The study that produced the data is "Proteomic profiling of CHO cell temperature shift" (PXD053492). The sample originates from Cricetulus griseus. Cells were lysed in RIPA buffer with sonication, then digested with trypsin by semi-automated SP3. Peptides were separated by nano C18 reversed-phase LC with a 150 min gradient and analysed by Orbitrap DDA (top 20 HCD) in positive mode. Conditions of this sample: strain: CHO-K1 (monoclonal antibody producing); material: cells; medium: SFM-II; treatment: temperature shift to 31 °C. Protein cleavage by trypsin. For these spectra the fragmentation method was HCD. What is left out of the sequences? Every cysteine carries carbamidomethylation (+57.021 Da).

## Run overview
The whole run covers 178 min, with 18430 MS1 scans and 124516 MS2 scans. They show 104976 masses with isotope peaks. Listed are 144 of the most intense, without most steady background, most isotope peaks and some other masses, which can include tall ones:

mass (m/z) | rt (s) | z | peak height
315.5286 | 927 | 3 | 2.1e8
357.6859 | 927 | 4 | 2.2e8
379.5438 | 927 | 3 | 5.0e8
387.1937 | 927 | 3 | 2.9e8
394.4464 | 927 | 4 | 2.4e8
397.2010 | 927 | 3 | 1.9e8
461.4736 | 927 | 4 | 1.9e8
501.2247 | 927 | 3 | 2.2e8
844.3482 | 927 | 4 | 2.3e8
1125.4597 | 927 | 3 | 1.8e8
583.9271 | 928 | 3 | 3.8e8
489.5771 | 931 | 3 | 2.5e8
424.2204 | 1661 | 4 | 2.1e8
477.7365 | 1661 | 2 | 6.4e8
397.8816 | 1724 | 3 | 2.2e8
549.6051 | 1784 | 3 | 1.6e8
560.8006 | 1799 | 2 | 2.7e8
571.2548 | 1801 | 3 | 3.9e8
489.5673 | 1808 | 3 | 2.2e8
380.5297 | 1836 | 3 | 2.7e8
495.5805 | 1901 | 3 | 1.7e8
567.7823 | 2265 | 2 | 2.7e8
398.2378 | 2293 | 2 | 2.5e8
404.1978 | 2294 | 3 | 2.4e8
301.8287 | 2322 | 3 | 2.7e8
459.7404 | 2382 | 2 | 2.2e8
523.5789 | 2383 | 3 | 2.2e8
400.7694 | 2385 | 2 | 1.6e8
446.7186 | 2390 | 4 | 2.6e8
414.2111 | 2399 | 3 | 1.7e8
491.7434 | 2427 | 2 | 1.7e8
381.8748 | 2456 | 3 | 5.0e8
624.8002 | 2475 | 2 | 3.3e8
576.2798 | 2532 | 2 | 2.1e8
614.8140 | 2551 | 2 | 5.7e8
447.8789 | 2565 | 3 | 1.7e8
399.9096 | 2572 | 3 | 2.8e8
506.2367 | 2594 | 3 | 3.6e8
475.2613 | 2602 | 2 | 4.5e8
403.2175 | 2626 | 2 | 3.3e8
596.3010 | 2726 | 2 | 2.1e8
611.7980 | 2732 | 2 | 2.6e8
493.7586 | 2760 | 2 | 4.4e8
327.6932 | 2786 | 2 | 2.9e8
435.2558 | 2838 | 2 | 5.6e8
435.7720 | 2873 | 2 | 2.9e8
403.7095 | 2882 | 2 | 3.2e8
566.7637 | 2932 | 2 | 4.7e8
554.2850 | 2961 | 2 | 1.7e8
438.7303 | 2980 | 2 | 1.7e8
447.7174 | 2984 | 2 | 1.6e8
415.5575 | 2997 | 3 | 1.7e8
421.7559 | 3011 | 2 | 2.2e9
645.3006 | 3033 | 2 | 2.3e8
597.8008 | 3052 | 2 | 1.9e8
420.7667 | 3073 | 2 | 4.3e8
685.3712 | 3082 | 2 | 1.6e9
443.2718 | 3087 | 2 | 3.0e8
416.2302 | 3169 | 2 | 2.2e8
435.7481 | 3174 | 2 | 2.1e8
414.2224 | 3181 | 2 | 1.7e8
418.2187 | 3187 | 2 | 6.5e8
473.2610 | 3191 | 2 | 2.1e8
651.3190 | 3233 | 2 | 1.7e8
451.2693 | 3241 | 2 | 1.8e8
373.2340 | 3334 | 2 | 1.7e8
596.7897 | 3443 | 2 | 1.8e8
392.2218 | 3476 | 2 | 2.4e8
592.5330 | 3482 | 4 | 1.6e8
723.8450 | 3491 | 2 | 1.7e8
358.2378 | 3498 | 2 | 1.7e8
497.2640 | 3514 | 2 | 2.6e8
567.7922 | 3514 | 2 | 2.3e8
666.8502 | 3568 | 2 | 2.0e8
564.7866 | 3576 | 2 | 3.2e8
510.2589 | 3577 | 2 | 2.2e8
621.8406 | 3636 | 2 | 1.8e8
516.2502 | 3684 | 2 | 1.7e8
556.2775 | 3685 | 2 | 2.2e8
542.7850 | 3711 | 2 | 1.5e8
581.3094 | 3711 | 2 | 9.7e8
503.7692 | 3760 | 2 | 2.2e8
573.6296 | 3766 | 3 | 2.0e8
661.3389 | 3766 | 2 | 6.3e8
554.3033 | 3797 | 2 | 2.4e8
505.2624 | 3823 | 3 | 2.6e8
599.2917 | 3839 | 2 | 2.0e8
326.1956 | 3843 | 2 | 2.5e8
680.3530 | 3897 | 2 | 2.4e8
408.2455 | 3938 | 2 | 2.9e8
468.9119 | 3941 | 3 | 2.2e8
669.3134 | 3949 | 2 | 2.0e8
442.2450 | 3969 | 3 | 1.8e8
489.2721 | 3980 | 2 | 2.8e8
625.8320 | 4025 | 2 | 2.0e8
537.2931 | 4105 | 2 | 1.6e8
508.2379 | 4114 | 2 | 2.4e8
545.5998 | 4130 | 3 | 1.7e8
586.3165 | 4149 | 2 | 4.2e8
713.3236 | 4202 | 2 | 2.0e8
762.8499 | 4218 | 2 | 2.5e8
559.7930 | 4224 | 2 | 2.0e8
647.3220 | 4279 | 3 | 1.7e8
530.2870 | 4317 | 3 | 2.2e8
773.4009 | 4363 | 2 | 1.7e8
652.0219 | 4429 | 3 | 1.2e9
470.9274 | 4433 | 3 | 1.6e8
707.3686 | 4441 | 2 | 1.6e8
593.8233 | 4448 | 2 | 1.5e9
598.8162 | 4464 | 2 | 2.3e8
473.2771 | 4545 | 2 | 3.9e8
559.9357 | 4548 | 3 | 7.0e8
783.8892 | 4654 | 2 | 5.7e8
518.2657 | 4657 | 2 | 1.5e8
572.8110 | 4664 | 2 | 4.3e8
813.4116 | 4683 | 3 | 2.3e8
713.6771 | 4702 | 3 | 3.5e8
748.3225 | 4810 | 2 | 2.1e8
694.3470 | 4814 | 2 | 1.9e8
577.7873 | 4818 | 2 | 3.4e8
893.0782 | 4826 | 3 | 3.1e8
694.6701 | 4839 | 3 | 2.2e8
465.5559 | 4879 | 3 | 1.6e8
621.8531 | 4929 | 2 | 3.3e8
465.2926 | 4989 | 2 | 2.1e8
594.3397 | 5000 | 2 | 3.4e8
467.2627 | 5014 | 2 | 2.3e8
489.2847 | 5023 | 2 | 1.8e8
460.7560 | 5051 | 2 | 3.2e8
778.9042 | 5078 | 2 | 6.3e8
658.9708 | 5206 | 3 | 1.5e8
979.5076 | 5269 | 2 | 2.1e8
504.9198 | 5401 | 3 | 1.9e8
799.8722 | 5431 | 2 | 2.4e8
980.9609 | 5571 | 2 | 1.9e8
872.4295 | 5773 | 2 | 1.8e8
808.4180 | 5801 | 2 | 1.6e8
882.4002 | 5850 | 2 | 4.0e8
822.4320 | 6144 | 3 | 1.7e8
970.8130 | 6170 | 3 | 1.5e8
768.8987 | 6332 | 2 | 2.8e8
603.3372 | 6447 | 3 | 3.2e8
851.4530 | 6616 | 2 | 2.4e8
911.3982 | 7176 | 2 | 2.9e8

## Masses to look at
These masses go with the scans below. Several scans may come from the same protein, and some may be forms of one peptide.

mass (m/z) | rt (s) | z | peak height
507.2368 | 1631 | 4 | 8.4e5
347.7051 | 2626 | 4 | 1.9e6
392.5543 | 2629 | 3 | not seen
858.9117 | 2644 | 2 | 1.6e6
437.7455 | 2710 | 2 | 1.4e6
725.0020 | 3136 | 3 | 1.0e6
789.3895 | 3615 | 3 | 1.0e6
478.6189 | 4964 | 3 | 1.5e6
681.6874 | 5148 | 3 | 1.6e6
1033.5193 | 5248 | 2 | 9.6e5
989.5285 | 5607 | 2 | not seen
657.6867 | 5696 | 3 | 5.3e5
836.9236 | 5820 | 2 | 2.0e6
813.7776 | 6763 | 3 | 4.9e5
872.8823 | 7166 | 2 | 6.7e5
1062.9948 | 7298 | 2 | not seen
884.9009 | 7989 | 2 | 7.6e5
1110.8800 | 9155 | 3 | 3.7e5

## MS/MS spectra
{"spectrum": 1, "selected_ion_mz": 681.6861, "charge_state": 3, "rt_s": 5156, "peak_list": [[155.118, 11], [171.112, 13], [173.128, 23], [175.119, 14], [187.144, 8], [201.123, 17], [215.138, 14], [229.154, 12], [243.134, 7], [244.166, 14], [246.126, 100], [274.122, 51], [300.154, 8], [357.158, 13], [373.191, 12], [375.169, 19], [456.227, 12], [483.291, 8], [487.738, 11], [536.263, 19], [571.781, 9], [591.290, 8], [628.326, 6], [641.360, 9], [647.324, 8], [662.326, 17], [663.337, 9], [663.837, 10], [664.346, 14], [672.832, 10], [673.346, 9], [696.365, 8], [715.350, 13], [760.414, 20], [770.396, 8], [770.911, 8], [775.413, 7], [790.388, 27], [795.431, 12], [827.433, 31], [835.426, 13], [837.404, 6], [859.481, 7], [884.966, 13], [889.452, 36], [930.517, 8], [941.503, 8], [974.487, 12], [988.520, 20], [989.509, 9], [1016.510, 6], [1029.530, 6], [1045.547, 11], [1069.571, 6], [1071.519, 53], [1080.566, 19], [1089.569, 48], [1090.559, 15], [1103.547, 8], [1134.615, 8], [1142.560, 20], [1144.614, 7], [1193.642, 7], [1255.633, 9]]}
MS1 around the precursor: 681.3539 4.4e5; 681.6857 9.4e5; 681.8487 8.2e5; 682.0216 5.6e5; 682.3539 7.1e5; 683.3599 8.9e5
Assignment: LEKEIDVLEFGESAPAAPK
Assignment confidence: 0.90
From: Paralemmin-1 (Palm, A0A8C2LLV4)
Marked peaks: 244.166 y(2), 483.291 y(5), 641.360 y(7), 770.396 y(8), 827.433 y(9), 974.487 y(10), 1103.547 y(11), 243.134 b(2), 1069.571 b(9), 1255.633 b(11)-H2O, 628.326 b(11)-H2O^2, 215.138 a(2)
Another precursor seems to contribute: CLVETLALAPHEEYIQR [z=3] - 175.119 y(1), 274.122 b(2), 373.191 b(3), 837.404 y(6), 1071.519 y(8), 1142.560 y(9)

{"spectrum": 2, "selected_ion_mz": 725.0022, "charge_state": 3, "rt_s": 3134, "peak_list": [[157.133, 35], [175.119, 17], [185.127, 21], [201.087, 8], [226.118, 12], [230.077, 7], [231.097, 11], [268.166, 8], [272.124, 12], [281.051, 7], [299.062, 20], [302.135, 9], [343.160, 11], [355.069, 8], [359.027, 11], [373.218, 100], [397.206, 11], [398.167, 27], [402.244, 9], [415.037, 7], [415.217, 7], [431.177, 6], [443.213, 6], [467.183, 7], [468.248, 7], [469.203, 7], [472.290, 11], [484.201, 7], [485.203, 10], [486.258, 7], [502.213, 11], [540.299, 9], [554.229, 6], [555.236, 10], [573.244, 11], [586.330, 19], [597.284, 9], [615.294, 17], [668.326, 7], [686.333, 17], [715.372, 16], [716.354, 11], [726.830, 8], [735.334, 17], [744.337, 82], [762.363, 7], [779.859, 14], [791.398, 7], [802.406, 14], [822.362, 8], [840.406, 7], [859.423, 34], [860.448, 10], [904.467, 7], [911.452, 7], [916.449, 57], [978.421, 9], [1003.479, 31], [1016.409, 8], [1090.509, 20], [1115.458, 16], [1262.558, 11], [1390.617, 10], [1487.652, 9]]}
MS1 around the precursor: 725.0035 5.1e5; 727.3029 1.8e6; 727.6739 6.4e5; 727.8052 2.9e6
Assignment: AITEAEAPGAGDSSGGSENVPTR
Assignment confidence: 0.99
From: tRNA (34-2'-O)-methyltransferase regulator WDR6 (Wdr6, A0A8C2MPW1)
Marked peaks: 175.119 y(1), 373.218 y(3), 472.290 y(4), 586.330 y(5), 715.372 y(6), 802.406 y(7), 859.423 y(8), 916.449 y(9), 1003.479 y(10), 1090.509 y(11), 1262.558 y(13), 1390.617 y(15), 1487.652 y(16), 744.337 y(16)^2, 779.859 y(17)^2, 185.127 b(2), 415.217 b(4), 486.258 b(5), 615.294 b(6), 686.333 b(7), 840.406 b(9), 911.452 b(10), 735.334 y(16)-H2O^2, 268.166 b(3)-H2O, 397.206 b(4)-H2O, 468.248 b(5)-H2O, 597.284 b(6)-H2O, 668.326 b(7)-H2O, 157.133 a(2), 201.087 EA internal, 226.118 APG internal, 231.097 TE internal, 272.124 AEA internal, 302.135 TEA internal, 343.160 ENV internal, 398.167 PGAGD internal, 431.177 TEAE internal

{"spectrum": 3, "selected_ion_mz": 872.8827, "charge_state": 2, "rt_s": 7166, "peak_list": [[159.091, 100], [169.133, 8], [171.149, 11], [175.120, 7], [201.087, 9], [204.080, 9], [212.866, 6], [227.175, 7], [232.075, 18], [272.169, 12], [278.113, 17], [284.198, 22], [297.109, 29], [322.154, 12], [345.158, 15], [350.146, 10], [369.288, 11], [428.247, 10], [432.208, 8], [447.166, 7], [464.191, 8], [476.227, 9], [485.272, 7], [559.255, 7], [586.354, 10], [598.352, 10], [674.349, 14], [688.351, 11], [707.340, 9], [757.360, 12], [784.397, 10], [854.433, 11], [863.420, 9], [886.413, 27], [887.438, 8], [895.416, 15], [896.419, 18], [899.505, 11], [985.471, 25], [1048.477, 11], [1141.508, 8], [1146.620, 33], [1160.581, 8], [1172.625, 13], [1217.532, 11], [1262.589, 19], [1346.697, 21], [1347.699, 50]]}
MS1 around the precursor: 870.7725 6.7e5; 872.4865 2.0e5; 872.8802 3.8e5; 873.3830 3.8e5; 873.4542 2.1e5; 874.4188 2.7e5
Assignment: CALGGQGLEVYNWYD
Assignment confidence: 0.99
From: tRNA (34-2'-O)-methyltransferase regulator WDR6 (Wdr6, A0A8C2MPW1)
Marked peaks: 297.109 y(2), 232.075 b(2), 345.158 b(3), 757.360 b(8), 886.413 b(9), 985.471 b(10), 1262.589 b(12), 204.080 a(2), 464.191 YNW internal, 159.091 immonium W

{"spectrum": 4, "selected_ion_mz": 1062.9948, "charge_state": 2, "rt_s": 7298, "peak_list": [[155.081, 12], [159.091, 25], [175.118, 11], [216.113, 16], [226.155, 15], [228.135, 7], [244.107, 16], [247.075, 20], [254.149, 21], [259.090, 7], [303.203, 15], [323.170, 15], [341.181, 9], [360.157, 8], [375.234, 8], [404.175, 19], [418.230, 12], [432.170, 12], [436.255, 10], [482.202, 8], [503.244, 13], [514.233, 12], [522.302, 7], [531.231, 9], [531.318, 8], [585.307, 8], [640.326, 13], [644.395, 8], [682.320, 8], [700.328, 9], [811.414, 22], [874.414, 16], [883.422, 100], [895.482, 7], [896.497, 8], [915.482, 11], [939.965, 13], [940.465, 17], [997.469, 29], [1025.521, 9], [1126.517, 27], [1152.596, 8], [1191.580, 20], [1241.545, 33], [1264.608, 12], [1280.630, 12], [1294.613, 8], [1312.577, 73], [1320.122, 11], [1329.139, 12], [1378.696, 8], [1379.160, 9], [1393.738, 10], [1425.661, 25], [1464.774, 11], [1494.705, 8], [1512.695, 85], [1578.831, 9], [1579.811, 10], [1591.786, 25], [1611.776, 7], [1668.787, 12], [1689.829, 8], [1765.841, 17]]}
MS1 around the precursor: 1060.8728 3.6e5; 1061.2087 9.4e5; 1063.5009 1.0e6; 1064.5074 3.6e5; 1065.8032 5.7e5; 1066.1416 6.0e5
Assignment: MDLPGVSIADEGETGMFSLR
Assignment confidence: 0.99
From: pre-rRNA processing protein FTSJ3 (Ftsj3, G3HCU9)
Marked peaks: 175.118 y(1), 375.234 y(3), 522.302 y(4), 811.414 y(7), 940.465 y(8), 997.469 y(9), 1126.517 y(10), 1241.545 y(11), 1312.577 y(12), 1425.661 y(13), 1512.695 y(14), 1611.776 y(15), 1668.787 y(16), 1765.841 y(17), 883.422 y(17)^2, 939.965 y(18)^2, 247.075 b(2), 360.157 b(3), 514.233 b(5), 700.328 b(7), 1494.705 y(14)-H2O, 874.414 y(17)-H2O^2, 682.320 b(7)-H2O, 155.081 PG internal, 254.149 PGV internal, 341.181 PGVS internal

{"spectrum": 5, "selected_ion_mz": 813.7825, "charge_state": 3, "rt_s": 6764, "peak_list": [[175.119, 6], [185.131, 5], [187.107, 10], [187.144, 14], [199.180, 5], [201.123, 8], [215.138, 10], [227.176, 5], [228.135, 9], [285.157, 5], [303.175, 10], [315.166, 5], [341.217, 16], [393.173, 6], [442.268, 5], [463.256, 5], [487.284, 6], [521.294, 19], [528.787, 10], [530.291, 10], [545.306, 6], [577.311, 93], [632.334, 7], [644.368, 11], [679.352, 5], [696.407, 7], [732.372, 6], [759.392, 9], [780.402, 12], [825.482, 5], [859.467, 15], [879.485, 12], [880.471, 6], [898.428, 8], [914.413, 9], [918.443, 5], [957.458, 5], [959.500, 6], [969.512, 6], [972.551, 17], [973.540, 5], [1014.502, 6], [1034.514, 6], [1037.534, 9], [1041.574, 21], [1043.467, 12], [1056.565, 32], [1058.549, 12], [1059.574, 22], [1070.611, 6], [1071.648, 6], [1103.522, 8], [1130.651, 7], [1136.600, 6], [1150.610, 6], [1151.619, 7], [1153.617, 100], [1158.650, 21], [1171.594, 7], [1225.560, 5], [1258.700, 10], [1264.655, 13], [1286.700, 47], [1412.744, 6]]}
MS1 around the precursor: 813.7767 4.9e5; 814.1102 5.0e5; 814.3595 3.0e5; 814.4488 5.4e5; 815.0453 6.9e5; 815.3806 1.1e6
Assignment: TDLRPIYISVQPPSLDVLEQR
Assignment confidence: 0.90
From: Guanylate kinase (I79_010131, G3HHM7)
Marked peaks: 175.119 y(1), 303.175 y(2), 545.306 y(4), 644.368 y(5), 759.392 y(6), 959.500 y(8), 1056.565 y(9), 528.787 y(9)^2, 1153.617 y(10), 577.311 y(10)^2, 696.407 b(6), 859.467 b(7), 972.551 b(8), 1059.574 b(9), 530.291 b(9)^2, 1158.650 b(10), 1286.700 b(11), 1136.600 y(10)-NH3, 1264.655 y(11)-NH3, 632.334 y(11)-H2O^2, 1041.574 b(9)-H2O, 521.294 b(9)-H2O^2, 1130.651 a(10), 187.107 SV internal, 201.123 IS internal, 228.135 VQ internal, 315.166 SVQ internal, 463.256 YISV internal

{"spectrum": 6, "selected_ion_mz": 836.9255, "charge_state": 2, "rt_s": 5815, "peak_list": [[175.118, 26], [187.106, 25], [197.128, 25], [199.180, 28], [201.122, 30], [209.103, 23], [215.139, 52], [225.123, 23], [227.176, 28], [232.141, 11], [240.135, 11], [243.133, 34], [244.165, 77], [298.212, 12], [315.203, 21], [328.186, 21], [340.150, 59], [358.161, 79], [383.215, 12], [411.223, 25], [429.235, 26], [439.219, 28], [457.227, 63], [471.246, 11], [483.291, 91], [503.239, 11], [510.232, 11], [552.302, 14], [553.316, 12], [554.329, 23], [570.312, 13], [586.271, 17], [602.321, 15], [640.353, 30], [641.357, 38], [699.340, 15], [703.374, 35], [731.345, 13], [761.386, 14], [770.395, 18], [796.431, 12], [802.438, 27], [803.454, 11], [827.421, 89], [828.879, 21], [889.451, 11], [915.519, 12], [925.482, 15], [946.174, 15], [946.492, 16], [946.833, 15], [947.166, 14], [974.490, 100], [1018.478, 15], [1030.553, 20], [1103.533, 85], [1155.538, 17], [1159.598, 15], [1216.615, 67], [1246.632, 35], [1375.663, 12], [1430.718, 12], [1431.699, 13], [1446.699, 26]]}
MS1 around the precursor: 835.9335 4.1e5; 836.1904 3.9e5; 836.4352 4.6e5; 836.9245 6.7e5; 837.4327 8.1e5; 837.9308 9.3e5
Relative to scan 1, this peptide measures about 370.20 Da lighter. Shared peaks include scan 1's y(2), y(5), y(7), y(8), y(9), y(10) and y(11).
Assignment: EIDVLEFGESAPAAPK
Assignment confidence: 0.99
From: Paralemmin-1 (Palm, A0A8C2LLV4)
Marked peaks: 244.165 y(2), 315.203 y(3), 483.291 y(5), 554.329 y(6), 641.357 y(7), 770.395 y(8), 827.421 y(9), 974.490 y(10), 1103.533 y(11), 1216.615 y(12), 1430.718 y(14), 243.133 b(2), 358.161 b(3), 457.227 b(4), 570.312 b(5), 225.123 b(2)-H2O, 340.150 b(3)-H2O, 439.219 b(4)-H2O, 552.302 b(5)-H2O, 215.139 a(2), 429.235 a(4), 240.135 APA internal, 328.186 IDV internal

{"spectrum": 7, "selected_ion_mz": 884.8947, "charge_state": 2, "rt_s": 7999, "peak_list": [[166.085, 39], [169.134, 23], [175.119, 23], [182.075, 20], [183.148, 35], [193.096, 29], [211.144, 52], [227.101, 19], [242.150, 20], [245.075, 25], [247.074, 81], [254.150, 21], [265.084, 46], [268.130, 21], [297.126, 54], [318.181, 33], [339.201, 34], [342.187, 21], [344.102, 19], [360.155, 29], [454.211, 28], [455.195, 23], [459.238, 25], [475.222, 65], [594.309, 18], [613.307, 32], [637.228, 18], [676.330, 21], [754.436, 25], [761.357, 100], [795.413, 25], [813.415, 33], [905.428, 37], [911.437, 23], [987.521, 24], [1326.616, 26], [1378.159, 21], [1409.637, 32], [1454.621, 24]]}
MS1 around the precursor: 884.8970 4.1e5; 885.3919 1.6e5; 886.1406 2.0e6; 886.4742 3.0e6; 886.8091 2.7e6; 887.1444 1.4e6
Relative to scan 4, this peptide measures about 356.20 Da lighter. Shared peaks include that scan's b(2) and b(3). Shifted by that mass: scan 4's y(17) to 1409.637 (y(14) here).
Assignment: MDLPGVSIADEGETGMF
Assignment confidence: 0.90
From: pre-rRNA processing protein FTSJ3 (Ftsj3, G3HCU9)
Marked peaks: 166.085 y(1), 297.126 y(2), 455.195 y(4), 1409.637 y(14), 247.074 b(2), 360.155 b(3), 613.307 b(6), 813.415 b(8), 795.413 b(8)-H2O, 1454.621 b(15)-H2O, 254.150 PGV internal

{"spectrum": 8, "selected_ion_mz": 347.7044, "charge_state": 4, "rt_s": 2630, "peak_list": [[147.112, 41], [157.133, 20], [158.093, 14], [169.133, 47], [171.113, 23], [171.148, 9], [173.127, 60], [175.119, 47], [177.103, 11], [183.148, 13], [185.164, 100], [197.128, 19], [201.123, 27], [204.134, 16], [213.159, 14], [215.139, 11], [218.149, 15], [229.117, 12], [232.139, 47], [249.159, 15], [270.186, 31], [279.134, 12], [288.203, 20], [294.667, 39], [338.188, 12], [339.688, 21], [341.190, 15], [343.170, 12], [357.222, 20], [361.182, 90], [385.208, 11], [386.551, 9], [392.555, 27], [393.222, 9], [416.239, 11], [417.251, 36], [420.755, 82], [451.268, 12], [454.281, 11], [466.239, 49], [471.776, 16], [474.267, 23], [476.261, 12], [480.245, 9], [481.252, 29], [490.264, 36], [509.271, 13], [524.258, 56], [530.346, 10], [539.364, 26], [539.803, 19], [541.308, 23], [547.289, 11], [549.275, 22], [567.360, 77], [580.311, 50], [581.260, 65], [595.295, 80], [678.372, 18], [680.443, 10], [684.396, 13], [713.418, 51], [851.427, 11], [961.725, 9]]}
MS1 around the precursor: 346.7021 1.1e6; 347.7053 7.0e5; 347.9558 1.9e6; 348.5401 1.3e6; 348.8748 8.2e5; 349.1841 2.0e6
Assignment: LVPVSTLHSLHGK
Assignment confidence: 0.99
From: tRNA (34-2'-O)-methyltransferase regulator WDR6 (Wdr6, A0A8C2MPW1)
Marked peaks: 147.112 y(1), 204.134 y(2), 341.190 y(3), 454.281 y(4), 541.308 y(5), 678.372 y(6), 339.688 y(6)^2, 490.264 y(9)^2, 539.803 y(10)^2, 392.555 y(11)^3, 294.667 y(11)^4, 213.159 b(2), 185.164 a(2)

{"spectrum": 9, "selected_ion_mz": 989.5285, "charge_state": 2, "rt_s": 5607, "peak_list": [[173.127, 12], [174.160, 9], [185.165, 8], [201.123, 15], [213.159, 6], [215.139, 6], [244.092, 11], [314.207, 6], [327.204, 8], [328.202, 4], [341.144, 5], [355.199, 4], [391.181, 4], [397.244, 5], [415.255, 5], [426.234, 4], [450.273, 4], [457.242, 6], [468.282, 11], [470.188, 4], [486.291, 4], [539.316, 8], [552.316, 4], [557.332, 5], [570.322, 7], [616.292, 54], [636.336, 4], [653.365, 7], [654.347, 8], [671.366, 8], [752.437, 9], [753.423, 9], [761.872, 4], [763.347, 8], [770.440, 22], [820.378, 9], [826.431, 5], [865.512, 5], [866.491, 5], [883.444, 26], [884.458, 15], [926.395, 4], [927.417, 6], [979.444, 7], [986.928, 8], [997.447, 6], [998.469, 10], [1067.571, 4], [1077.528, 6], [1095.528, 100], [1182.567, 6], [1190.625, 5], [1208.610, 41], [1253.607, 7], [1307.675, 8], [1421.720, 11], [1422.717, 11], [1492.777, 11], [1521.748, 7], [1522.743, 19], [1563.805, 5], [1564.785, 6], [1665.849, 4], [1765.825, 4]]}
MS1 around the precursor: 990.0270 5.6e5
Assignment: TVLTAANVLPDGPLPQDEK
Assignment confidence: 0.99
From: Coiled-coil domain containing 134 (Ccdc134, A0A8C2MJE0)
Marked peaks: 391.181 y(3), 616.292 y(5), 826.431 y(7), 883.444 y(8), 998.469 y(9), 1095.528 y(10), 1208.610 y(11), 1307.675 y(12), 654.347 y(12)^2, 1421.720 y(13), 1492.777 y(14), 1563.805 y(15), 201.123 b(2), 314.207 b(3), 415.255 b(4), 486.291 b(5), 557.332 b(6), 671.366 b(7), 770.440 b(8), 1077.528 y(10)-H2O, 397.244 b(4)-H2O, 468.282 b(5)-H2O, 539.316 b(6)-H2O, 653.365 b(7)-H2O, 752.437 b(8)-H2O, 753.423 b(8)-NH3, 865.512 b(9)-H2O, 866.491 b(9)-NH3, 173.127 a(2), 185.165 VL-CO internal, 213.159 VL internal, 215.139 LT internal, 244.092 QD internal, 327.204 NVL internal, 341.144 PQD internal, 470.188 PQDE internal, 1422.717 y(13) 13C

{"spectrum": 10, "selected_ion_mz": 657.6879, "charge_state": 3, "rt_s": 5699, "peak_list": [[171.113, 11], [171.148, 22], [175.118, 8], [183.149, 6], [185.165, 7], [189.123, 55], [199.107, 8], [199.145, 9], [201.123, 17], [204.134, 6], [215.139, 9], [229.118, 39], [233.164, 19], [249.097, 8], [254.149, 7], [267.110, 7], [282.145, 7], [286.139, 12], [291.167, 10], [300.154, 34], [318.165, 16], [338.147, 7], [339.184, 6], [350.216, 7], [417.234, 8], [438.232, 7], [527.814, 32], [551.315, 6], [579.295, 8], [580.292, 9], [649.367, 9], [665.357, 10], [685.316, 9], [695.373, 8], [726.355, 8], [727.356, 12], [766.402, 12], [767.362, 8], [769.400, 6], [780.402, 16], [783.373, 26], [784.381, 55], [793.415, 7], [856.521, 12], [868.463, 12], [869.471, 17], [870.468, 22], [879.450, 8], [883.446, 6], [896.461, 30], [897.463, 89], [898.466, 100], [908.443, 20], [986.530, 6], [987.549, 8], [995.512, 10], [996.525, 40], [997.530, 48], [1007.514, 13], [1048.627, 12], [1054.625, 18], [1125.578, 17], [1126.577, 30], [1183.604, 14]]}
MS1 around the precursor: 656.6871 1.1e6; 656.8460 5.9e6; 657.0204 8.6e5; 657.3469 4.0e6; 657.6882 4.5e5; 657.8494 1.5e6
Assignment: VVPINTPTAAVDQNLFSGK
Assignment confidence: 0.90
From: tRNA (34-2'-O)-methyltransferase regulator WDR6 (Wdr6, A0A8C2MPW1)
Marked peaks: 204.134 y(2), 291.167 y(3), 438.232 y(4), 551.315 y(5), 665.357 y(6), 793.415 y(7), 908.443 y(8), 1007.514 y(9), 199.145 b(2), 171.148 a(2)

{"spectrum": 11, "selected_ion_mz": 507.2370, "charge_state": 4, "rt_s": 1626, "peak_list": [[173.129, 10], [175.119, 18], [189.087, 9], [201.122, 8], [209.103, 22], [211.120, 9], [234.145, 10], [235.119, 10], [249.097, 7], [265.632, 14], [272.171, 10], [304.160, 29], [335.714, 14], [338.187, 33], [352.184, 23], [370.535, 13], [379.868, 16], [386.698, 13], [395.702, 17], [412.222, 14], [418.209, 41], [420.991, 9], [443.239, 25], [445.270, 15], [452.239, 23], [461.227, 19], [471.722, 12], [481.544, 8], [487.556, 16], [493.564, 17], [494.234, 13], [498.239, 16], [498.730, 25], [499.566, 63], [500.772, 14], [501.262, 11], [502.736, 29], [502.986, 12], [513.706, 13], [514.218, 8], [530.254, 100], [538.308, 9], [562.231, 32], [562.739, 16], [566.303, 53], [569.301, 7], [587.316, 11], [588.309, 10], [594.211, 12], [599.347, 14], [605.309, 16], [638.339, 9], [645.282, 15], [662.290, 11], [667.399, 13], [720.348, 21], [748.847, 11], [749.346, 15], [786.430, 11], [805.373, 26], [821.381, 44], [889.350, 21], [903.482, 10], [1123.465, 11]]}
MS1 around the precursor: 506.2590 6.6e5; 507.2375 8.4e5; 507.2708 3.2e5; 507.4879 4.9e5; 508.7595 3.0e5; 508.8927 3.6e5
Assignment: ARPSPGHSLPHDEDPEER
Assignment confidence: 0.99
From: RNA polymerase II associated protein 1 (Rpap1, A0A8C2M462)
Marked peaks: 175.119 y(1), 304.160 y(2), 530.254 y(4), 265.632 y(4)^2, 645.282 y(5), 889.350 y(7), 513.706 y(8)^2, 1123.465 y(9), 562.231 y(9)^2, 662.290 y(11)^2, 487.556 y(12)^3, 412.222 b(4), 566.303 b(6), 352.184 b(7)^2, 395.702 b(8)^2, 903.482 b(9), 452.239 b(9)^2, 500.772 b(10)^2, 569.301 b(11)^2, 379.868 b(11)^3, 418.209 b(12)^3, 461.227 b(13)^3, 748.847 b(14)^2, 499.566 b(14)^3, 211.120 b(2)-NH3, 386.698 b(8)-H2O^2, 443.239 b(9)-H2O^2, 538.308 a(6), 502.736 prec-H2O^4, 502.986 prec-NH3^4, 173.129 SL-CO internal, 201.122 SL internal, 235.119 PH internal, 594.211 PHDED internal, 749.346 b(14)^2 13C

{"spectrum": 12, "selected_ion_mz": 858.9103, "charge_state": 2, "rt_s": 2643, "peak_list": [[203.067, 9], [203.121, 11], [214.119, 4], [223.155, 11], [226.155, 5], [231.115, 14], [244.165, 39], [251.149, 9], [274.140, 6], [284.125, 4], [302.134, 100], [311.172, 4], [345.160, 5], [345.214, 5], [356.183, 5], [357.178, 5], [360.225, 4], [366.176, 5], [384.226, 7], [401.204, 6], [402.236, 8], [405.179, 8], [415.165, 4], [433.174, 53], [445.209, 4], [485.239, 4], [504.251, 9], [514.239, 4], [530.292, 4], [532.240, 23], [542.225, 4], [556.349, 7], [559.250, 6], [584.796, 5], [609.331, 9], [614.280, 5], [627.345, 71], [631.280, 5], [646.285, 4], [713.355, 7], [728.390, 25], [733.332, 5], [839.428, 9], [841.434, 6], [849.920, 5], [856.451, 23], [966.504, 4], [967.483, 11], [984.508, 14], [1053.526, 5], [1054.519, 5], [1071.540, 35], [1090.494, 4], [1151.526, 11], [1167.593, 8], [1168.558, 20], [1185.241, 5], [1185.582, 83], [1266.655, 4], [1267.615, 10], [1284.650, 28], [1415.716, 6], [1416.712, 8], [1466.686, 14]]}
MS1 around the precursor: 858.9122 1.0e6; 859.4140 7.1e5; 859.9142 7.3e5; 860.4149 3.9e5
Assignment: SDVMVNSQQTPQGTPK
Assignment confidence: 0.99
From: Paralemmin-1 (Palm, A0A8C2LLV4)
Marked peaks: 244.165 y(2), 345.214 y(3), 402.236 y(4), 530.292 y(5), 627.345 y(6), 728.390 y(7), 856.451 y(8), 984.508 y(9), 1071.540 y(10), 1185.582 y(11), 1284.650 y(12), 203.067 b(2), 302.134 b(3), 433.174 b(4), 532.240 b(5), 646.285 b(6), 226.155 y(2)-H2O, 384.226 y(4)-H2O, 609.331 y(6)-H2O, 839.428 y(8)-NH3, 966.504 y(9)-H2O, 967.483 y(9)-NH3, 1053.526 y(10)-H2O, 1054.519 y(10)-NH3, 1168.558 y(11)-NH3, 1267.615 y(12)-NH3, 284.125 b(3)-H2O, 415.165 b(4)-H2O, 274.140 a(3), 405.179 a(4), 504.251 a(5), 203.121 VM-CO internal, 214.119 VN internal, 231.115 VM internal, 345.160 MVN internal, 445.209 DVMV internal

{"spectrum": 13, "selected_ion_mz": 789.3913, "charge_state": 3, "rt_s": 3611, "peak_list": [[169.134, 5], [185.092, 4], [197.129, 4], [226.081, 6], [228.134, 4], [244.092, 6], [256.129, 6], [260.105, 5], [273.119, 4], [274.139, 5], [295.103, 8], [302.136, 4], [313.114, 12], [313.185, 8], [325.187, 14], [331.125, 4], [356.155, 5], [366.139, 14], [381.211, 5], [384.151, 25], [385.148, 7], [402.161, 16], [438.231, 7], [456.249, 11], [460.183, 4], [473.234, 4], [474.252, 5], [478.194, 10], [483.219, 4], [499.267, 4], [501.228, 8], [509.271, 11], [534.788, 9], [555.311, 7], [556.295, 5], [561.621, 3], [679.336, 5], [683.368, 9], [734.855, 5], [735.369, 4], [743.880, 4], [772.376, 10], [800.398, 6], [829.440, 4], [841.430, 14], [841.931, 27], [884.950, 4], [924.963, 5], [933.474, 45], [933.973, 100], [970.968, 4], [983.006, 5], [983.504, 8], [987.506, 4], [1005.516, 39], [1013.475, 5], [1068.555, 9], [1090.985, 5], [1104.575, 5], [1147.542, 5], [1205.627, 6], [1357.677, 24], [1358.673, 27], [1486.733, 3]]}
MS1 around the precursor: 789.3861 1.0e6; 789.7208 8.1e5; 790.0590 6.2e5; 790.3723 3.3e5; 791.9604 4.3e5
Assignment: ENSAVPSPVQPLCASPAKEEQK
Assignment confidence: 0.90
From: Paralemmin-1 (Palm, A0A8C2LLV4)
Marked peaks: 829.440 y(7), 987.506 y(9), 1147.542 y(10), 1357.677 y(12), 679.336 y(12)^2, 841.430 y(15)^2, 884.950 y(16)^2, 933.474 y(17)^2, 983.006 y(18)^2, 244.092 b(2), 331.125 b(3), 402.161 b(4), 501.228 b(5), 734.855 y(13)-NH3^2, 924.963 y(17)-NH3^2, 226.081 b(2)-H2O, 313.114 b(3)-H2O, 384.151 b(4)-H2O, 483.219 b(5)-H2O, 473.234 a(5), 256.129 ASP internal, 273.119 NSA internal, 325.187 PVQ internal, 381.211 VPSP internal, 509.271 PSPVQ internal, 841.931 y(15)^2 13C, 933.973 y(17)^2 13C, 983.504 y(18)^2 13C, 1358.673 y(12) 13C

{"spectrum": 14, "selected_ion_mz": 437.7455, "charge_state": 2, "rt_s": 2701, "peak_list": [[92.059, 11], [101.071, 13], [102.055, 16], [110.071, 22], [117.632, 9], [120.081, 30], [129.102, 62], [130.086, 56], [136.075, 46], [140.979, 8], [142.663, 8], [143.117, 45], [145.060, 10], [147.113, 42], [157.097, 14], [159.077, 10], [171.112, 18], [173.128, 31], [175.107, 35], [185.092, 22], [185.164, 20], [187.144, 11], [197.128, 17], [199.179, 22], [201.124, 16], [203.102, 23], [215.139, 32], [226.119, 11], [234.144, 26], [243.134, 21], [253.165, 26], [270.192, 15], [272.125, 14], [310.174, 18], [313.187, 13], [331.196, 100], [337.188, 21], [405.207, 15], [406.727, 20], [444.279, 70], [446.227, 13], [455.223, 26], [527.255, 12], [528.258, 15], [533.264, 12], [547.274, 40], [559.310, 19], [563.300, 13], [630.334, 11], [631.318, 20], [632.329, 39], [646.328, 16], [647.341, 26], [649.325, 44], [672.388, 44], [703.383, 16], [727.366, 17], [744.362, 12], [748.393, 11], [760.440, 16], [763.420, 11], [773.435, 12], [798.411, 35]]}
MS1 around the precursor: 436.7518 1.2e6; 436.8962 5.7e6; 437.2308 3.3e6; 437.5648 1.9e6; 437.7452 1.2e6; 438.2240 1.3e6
Assignment: TTLDPSLK
Assignment confidence: 0.99
From: Coiled-coil domain containing 134 (Ccdc134, A0A8C2MJE0)
Marked peaks: 147.113 y(1), 444.279 y(4), 559.310 y(5), 672.388 y(6), 773.435 y(7), 203.102 b(2), 528.258 b(5), 129.102 y(1)-H2O, 130.086 y(1)-NH3, 185.092 b(2)-H2O, 175.107 a(2)

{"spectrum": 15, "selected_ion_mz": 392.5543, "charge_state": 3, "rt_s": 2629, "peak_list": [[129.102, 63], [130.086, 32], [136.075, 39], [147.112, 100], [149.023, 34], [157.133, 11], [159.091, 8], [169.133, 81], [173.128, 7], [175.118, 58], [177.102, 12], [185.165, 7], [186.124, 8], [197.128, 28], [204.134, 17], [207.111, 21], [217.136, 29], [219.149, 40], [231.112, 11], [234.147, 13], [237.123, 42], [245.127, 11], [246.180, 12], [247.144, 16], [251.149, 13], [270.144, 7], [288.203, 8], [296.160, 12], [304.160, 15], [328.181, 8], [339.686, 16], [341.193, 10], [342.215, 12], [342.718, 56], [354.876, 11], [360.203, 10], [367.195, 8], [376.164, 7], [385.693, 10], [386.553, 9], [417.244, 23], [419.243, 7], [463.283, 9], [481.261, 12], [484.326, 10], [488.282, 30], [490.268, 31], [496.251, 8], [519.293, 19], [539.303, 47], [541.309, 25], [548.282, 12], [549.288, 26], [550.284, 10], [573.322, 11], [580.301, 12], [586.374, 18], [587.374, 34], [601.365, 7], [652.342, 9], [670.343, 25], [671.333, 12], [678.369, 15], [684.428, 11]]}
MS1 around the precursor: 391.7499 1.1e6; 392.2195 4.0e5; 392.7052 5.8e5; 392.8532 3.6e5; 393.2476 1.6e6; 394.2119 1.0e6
Compared with scan 8, this peptide measures about 212.15 Da lighter. Recurring here: that scan's y(1), y(2), y(3), y(5), y(6), y(6)^2 and y(9)^2.
Assignment: PVSTLHSLHGK
Assignment confidence: 0.99
From: tRNA (34-2'-O)-methyltransferase regulator WDR6 (Wdr6, A0A8C2MPW1)
Marked peaks: 147.112 y(1), 204.134 y(2), 341.193 y(3), 541.309 y(5), 678.369 y(6), 339.686 y(6)^2, 490.268 y(9)^2, 360.203 y(10)^3, 197.128 b(2), 129.102 y(1)-H2O, 130.086 y(1)-NH3, 186.124 y(2)-H2O, 481.261 y(9)-H2O^2, 367.195 b(4)-H2O, 169.133 a(2), 386.553 prec-H2O^3

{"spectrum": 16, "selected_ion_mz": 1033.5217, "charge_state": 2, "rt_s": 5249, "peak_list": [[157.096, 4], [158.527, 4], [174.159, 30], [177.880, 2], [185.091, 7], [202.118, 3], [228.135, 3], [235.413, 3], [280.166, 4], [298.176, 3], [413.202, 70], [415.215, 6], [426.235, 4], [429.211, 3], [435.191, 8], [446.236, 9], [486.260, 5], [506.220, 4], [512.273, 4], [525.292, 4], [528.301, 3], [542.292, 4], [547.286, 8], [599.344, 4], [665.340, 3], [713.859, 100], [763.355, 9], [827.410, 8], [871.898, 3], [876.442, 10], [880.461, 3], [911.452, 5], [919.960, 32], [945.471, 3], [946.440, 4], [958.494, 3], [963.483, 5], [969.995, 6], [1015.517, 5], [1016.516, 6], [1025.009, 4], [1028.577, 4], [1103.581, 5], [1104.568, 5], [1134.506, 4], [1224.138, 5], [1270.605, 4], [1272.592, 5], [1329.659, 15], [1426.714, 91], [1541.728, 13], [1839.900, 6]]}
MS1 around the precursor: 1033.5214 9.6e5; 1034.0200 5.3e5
Assignment: GAVPSLDPPEGAVLSETPSSR
Assignment confidence: 0.90
From: RNA polymerase II associated protein 1 (Rpap1, A0A8C2M462)
Marked peaks: 446.236 y(4), 547.286 y(5), 763.355 y(7), 876.442 y(8), 1103.581 y(11), 1329.659 y(13), 665.340 y(13)^2, 1426.714 y(14), 713.859 y(14)^2, 1541.728 y(15), 919.960 y(18)^2, 228.135 b(3), 963.483 b(10), 429.211 y(4)-NH3, 958.494 y(9)-NH3, 911.452 y(18)-NH3^2, 945.471 b(10)-H2O, 1025.009 prec-NH3^2, 157.096 PS-CO internal, 185.091 PS internal, 280.166 PSL-H2O internal, 298.176 PSL internal, 413.202 PSLD internal

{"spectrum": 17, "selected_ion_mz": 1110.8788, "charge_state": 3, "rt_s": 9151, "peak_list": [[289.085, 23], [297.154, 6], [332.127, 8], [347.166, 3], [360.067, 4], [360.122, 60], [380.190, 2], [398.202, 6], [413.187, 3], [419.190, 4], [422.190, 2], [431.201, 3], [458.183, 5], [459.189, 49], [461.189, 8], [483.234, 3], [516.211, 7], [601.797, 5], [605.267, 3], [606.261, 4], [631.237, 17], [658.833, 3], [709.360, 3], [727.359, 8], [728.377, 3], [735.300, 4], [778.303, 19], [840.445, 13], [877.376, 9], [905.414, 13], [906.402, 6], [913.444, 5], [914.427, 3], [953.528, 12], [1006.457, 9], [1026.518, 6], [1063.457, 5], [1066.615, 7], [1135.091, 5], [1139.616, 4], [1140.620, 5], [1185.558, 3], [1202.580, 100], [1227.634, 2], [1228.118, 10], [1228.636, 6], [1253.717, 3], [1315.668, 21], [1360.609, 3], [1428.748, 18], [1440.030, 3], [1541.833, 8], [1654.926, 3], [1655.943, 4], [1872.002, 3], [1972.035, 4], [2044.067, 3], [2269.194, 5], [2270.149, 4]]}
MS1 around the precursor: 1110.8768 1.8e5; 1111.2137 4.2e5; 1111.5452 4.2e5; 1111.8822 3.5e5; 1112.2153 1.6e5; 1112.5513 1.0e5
Assignment: [Acetyl]-MDAVGDFVWPQATSELILLPVTGLECVGDR
Assignment confidence: 0.99
From: tRNA (34-2'-O)-methyltransferase regulator WDR6 (Wdr6, A0A8C2MPW1)
Marked peaks: 347.166 y(3), 606.261 y(5), 735.300 y(6), 905.414 y(8), 1006.457 y(9), 1202.580 y(11), 601.797 y(11)^2, 1315.668 y(12), 1428.748 y(13), 1541.833 y(14), 1654.926 y(15), 1972.035 y(18), 1227.634 y(22)^2, 289.085 b(2), 360.122 b(3), 459.189 b(4), 516.211 b(5), 631.237 b(6), 778.303 b(7), 877.376 b(8), 1063.457 b(9), 1185.558 y(11)-NH3, 332.127 a(3), 297.154 PQA internal, 398.202 PQAT internal, 419.190 VGDF internal, 483.234 WPQA internal, 1655.943 y(15) 13C

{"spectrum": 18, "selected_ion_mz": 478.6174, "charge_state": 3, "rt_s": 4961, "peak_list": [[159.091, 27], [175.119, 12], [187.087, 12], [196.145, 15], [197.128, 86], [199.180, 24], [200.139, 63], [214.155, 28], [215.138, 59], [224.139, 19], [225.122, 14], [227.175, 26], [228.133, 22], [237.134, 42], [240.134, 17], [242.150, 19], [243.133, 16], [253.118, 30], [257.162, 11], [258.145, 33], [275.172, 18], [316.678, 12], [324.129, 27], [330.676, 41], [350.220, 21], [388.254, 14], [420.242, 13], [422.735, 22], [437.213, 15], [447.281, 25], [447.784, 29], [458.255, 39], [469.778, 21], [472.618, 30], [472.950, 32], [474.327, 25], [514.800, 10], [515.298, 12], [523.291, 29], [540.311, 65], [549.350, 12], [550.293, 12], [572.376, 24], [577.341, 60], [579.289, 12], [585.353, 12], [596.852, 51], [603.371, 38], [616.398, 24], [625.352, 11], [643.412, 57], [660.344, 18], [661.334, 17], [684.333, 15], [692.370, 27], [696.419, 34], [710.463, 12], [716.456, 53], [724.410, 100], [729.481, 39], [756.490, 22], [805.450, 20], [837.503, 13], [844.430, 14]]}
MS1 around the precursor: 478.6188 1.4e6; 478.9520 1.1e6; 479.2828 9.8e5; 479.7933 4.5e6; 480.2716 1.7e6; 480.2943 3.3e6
Assignment: QLLGEHLAAILQK
Assignment confidence: 0.99
From: Cullin-4B (A0A8C2LCL8)
Marked peaks: 275.172 y(2), 388.254 y(3), 572.376 y(5), 643.412 y(6), 756.490 y(7), 447.281 y(8)^2, 540.311 y(10)^2, 596.852 y(11)^2, 242.150 b(2), 257.162 y(2)-H2O, 258.145 y(2)-NH3, 224.139 b(2)-H2O, 225.122 b(2)-NH3, 523.291 b(5)-H2O, 660.344 b(6)-H2O, 661.334 b(6)-NH3, 330.676 b(6)-H2O^2, 422.735 b(8)-H2O^2, 458.255 b(9)-H2O^2, 514.800 b(10)-H2O^2, 214.155 a(2), 472.618 prec-H2O^3, 472.950 prec-NH3^3, 324.129 GEH internal, 437.213 LGEH internal, 515.298 b(10)-H2O^2 13C

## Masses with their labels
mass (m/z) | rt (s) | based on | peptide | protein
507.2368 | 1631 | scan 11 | ARPSPGHSLPHDEDPEER | Rpap1
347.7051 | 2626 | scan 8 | LVPVSTLHSLHGK | Wdr6
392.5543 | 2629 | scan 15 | PVSTLHSLHGK | Wdr6
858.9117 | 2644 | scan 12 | SDVMVNSQQTPQGTPK | Palm
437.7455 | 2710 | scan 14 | TTLDPSLK | Ccdc134
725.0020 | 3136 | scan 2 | AITEAEAPGAGDSSGGSENVPTR | Wdr6
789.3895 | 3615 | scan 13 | ENSAVPSPVQPLCASPAKEEQK | Palm
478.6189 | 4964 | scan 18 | QLLGEHLAAILQK | Cullin-4B (A0A8C2LCL8)
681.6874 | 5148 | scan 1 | LEKEIDVLEFGESAPAAPK | Palm
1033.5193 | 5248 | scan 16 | GAVPSLDPPEGAVLSETPSSR | Rpap1
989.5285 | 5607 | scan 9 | TVLTAANVLPDGPLPQDEK | Ccdc134
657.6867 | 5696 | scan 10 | VVPINTPTAAVDQNLFSGK | Wdr6
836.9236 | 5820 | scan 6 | EIDVLEFGESAPAAPK | Palm
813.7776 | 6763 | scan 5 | TDLRPIYISVQPPSLDVLEQR | Guanylate kinase (G3HHM7)
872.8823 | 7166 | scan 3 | CALGGQGLEVYNWYD | Wdr6
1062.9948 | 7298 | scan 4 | MDLPGVSIADEGETGMFSLR | Ftsj3
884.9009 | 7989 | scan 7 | MDLPGVSIADEGETGMF | Ftsj3
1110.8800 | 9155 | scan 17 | [Acetyl]-MDAVGDFVWPQATSELILLPVTGLECVGDR | Wdr6

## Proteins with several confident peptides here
- Scans 1, 6, 12 and 13: 4 peptides of Paralemmin-1 (Palm, A0A8C2LLV4). These scans cover residues 91-147 of its 384 residues.
- Scans 2, 3, 8, 10, 15 and 17: 6 peptides of tRNA (34-2'-O)-methyltransferase regulator WDR6 (Wdr6, A0A8C2MPW1). These scans cover residues 1-30, 419-437, 534-569 and 1109-1123 of its 1123 residues.
- Scans 4 and 7: 2 peptides of pre-rRNA processing protein FTSJ3 (Ftsj3, G3HCU9). These scans cover residues 399-418 of its 830 residues.
- Scans 9 and 14: 2 peptides of Coiled-coil domain containing 134 (Ccdc134, A0A8C2MJE0). These scans cover residues 26-33 and 82-100 of its 229 residues.
- Scans 11 and 16: 2 peptides of RNA polymerase II associated protein 1 (Rpap1, A0A8C2M462). These scans cover residues 77-94 and 171-191 of its 1399 residues.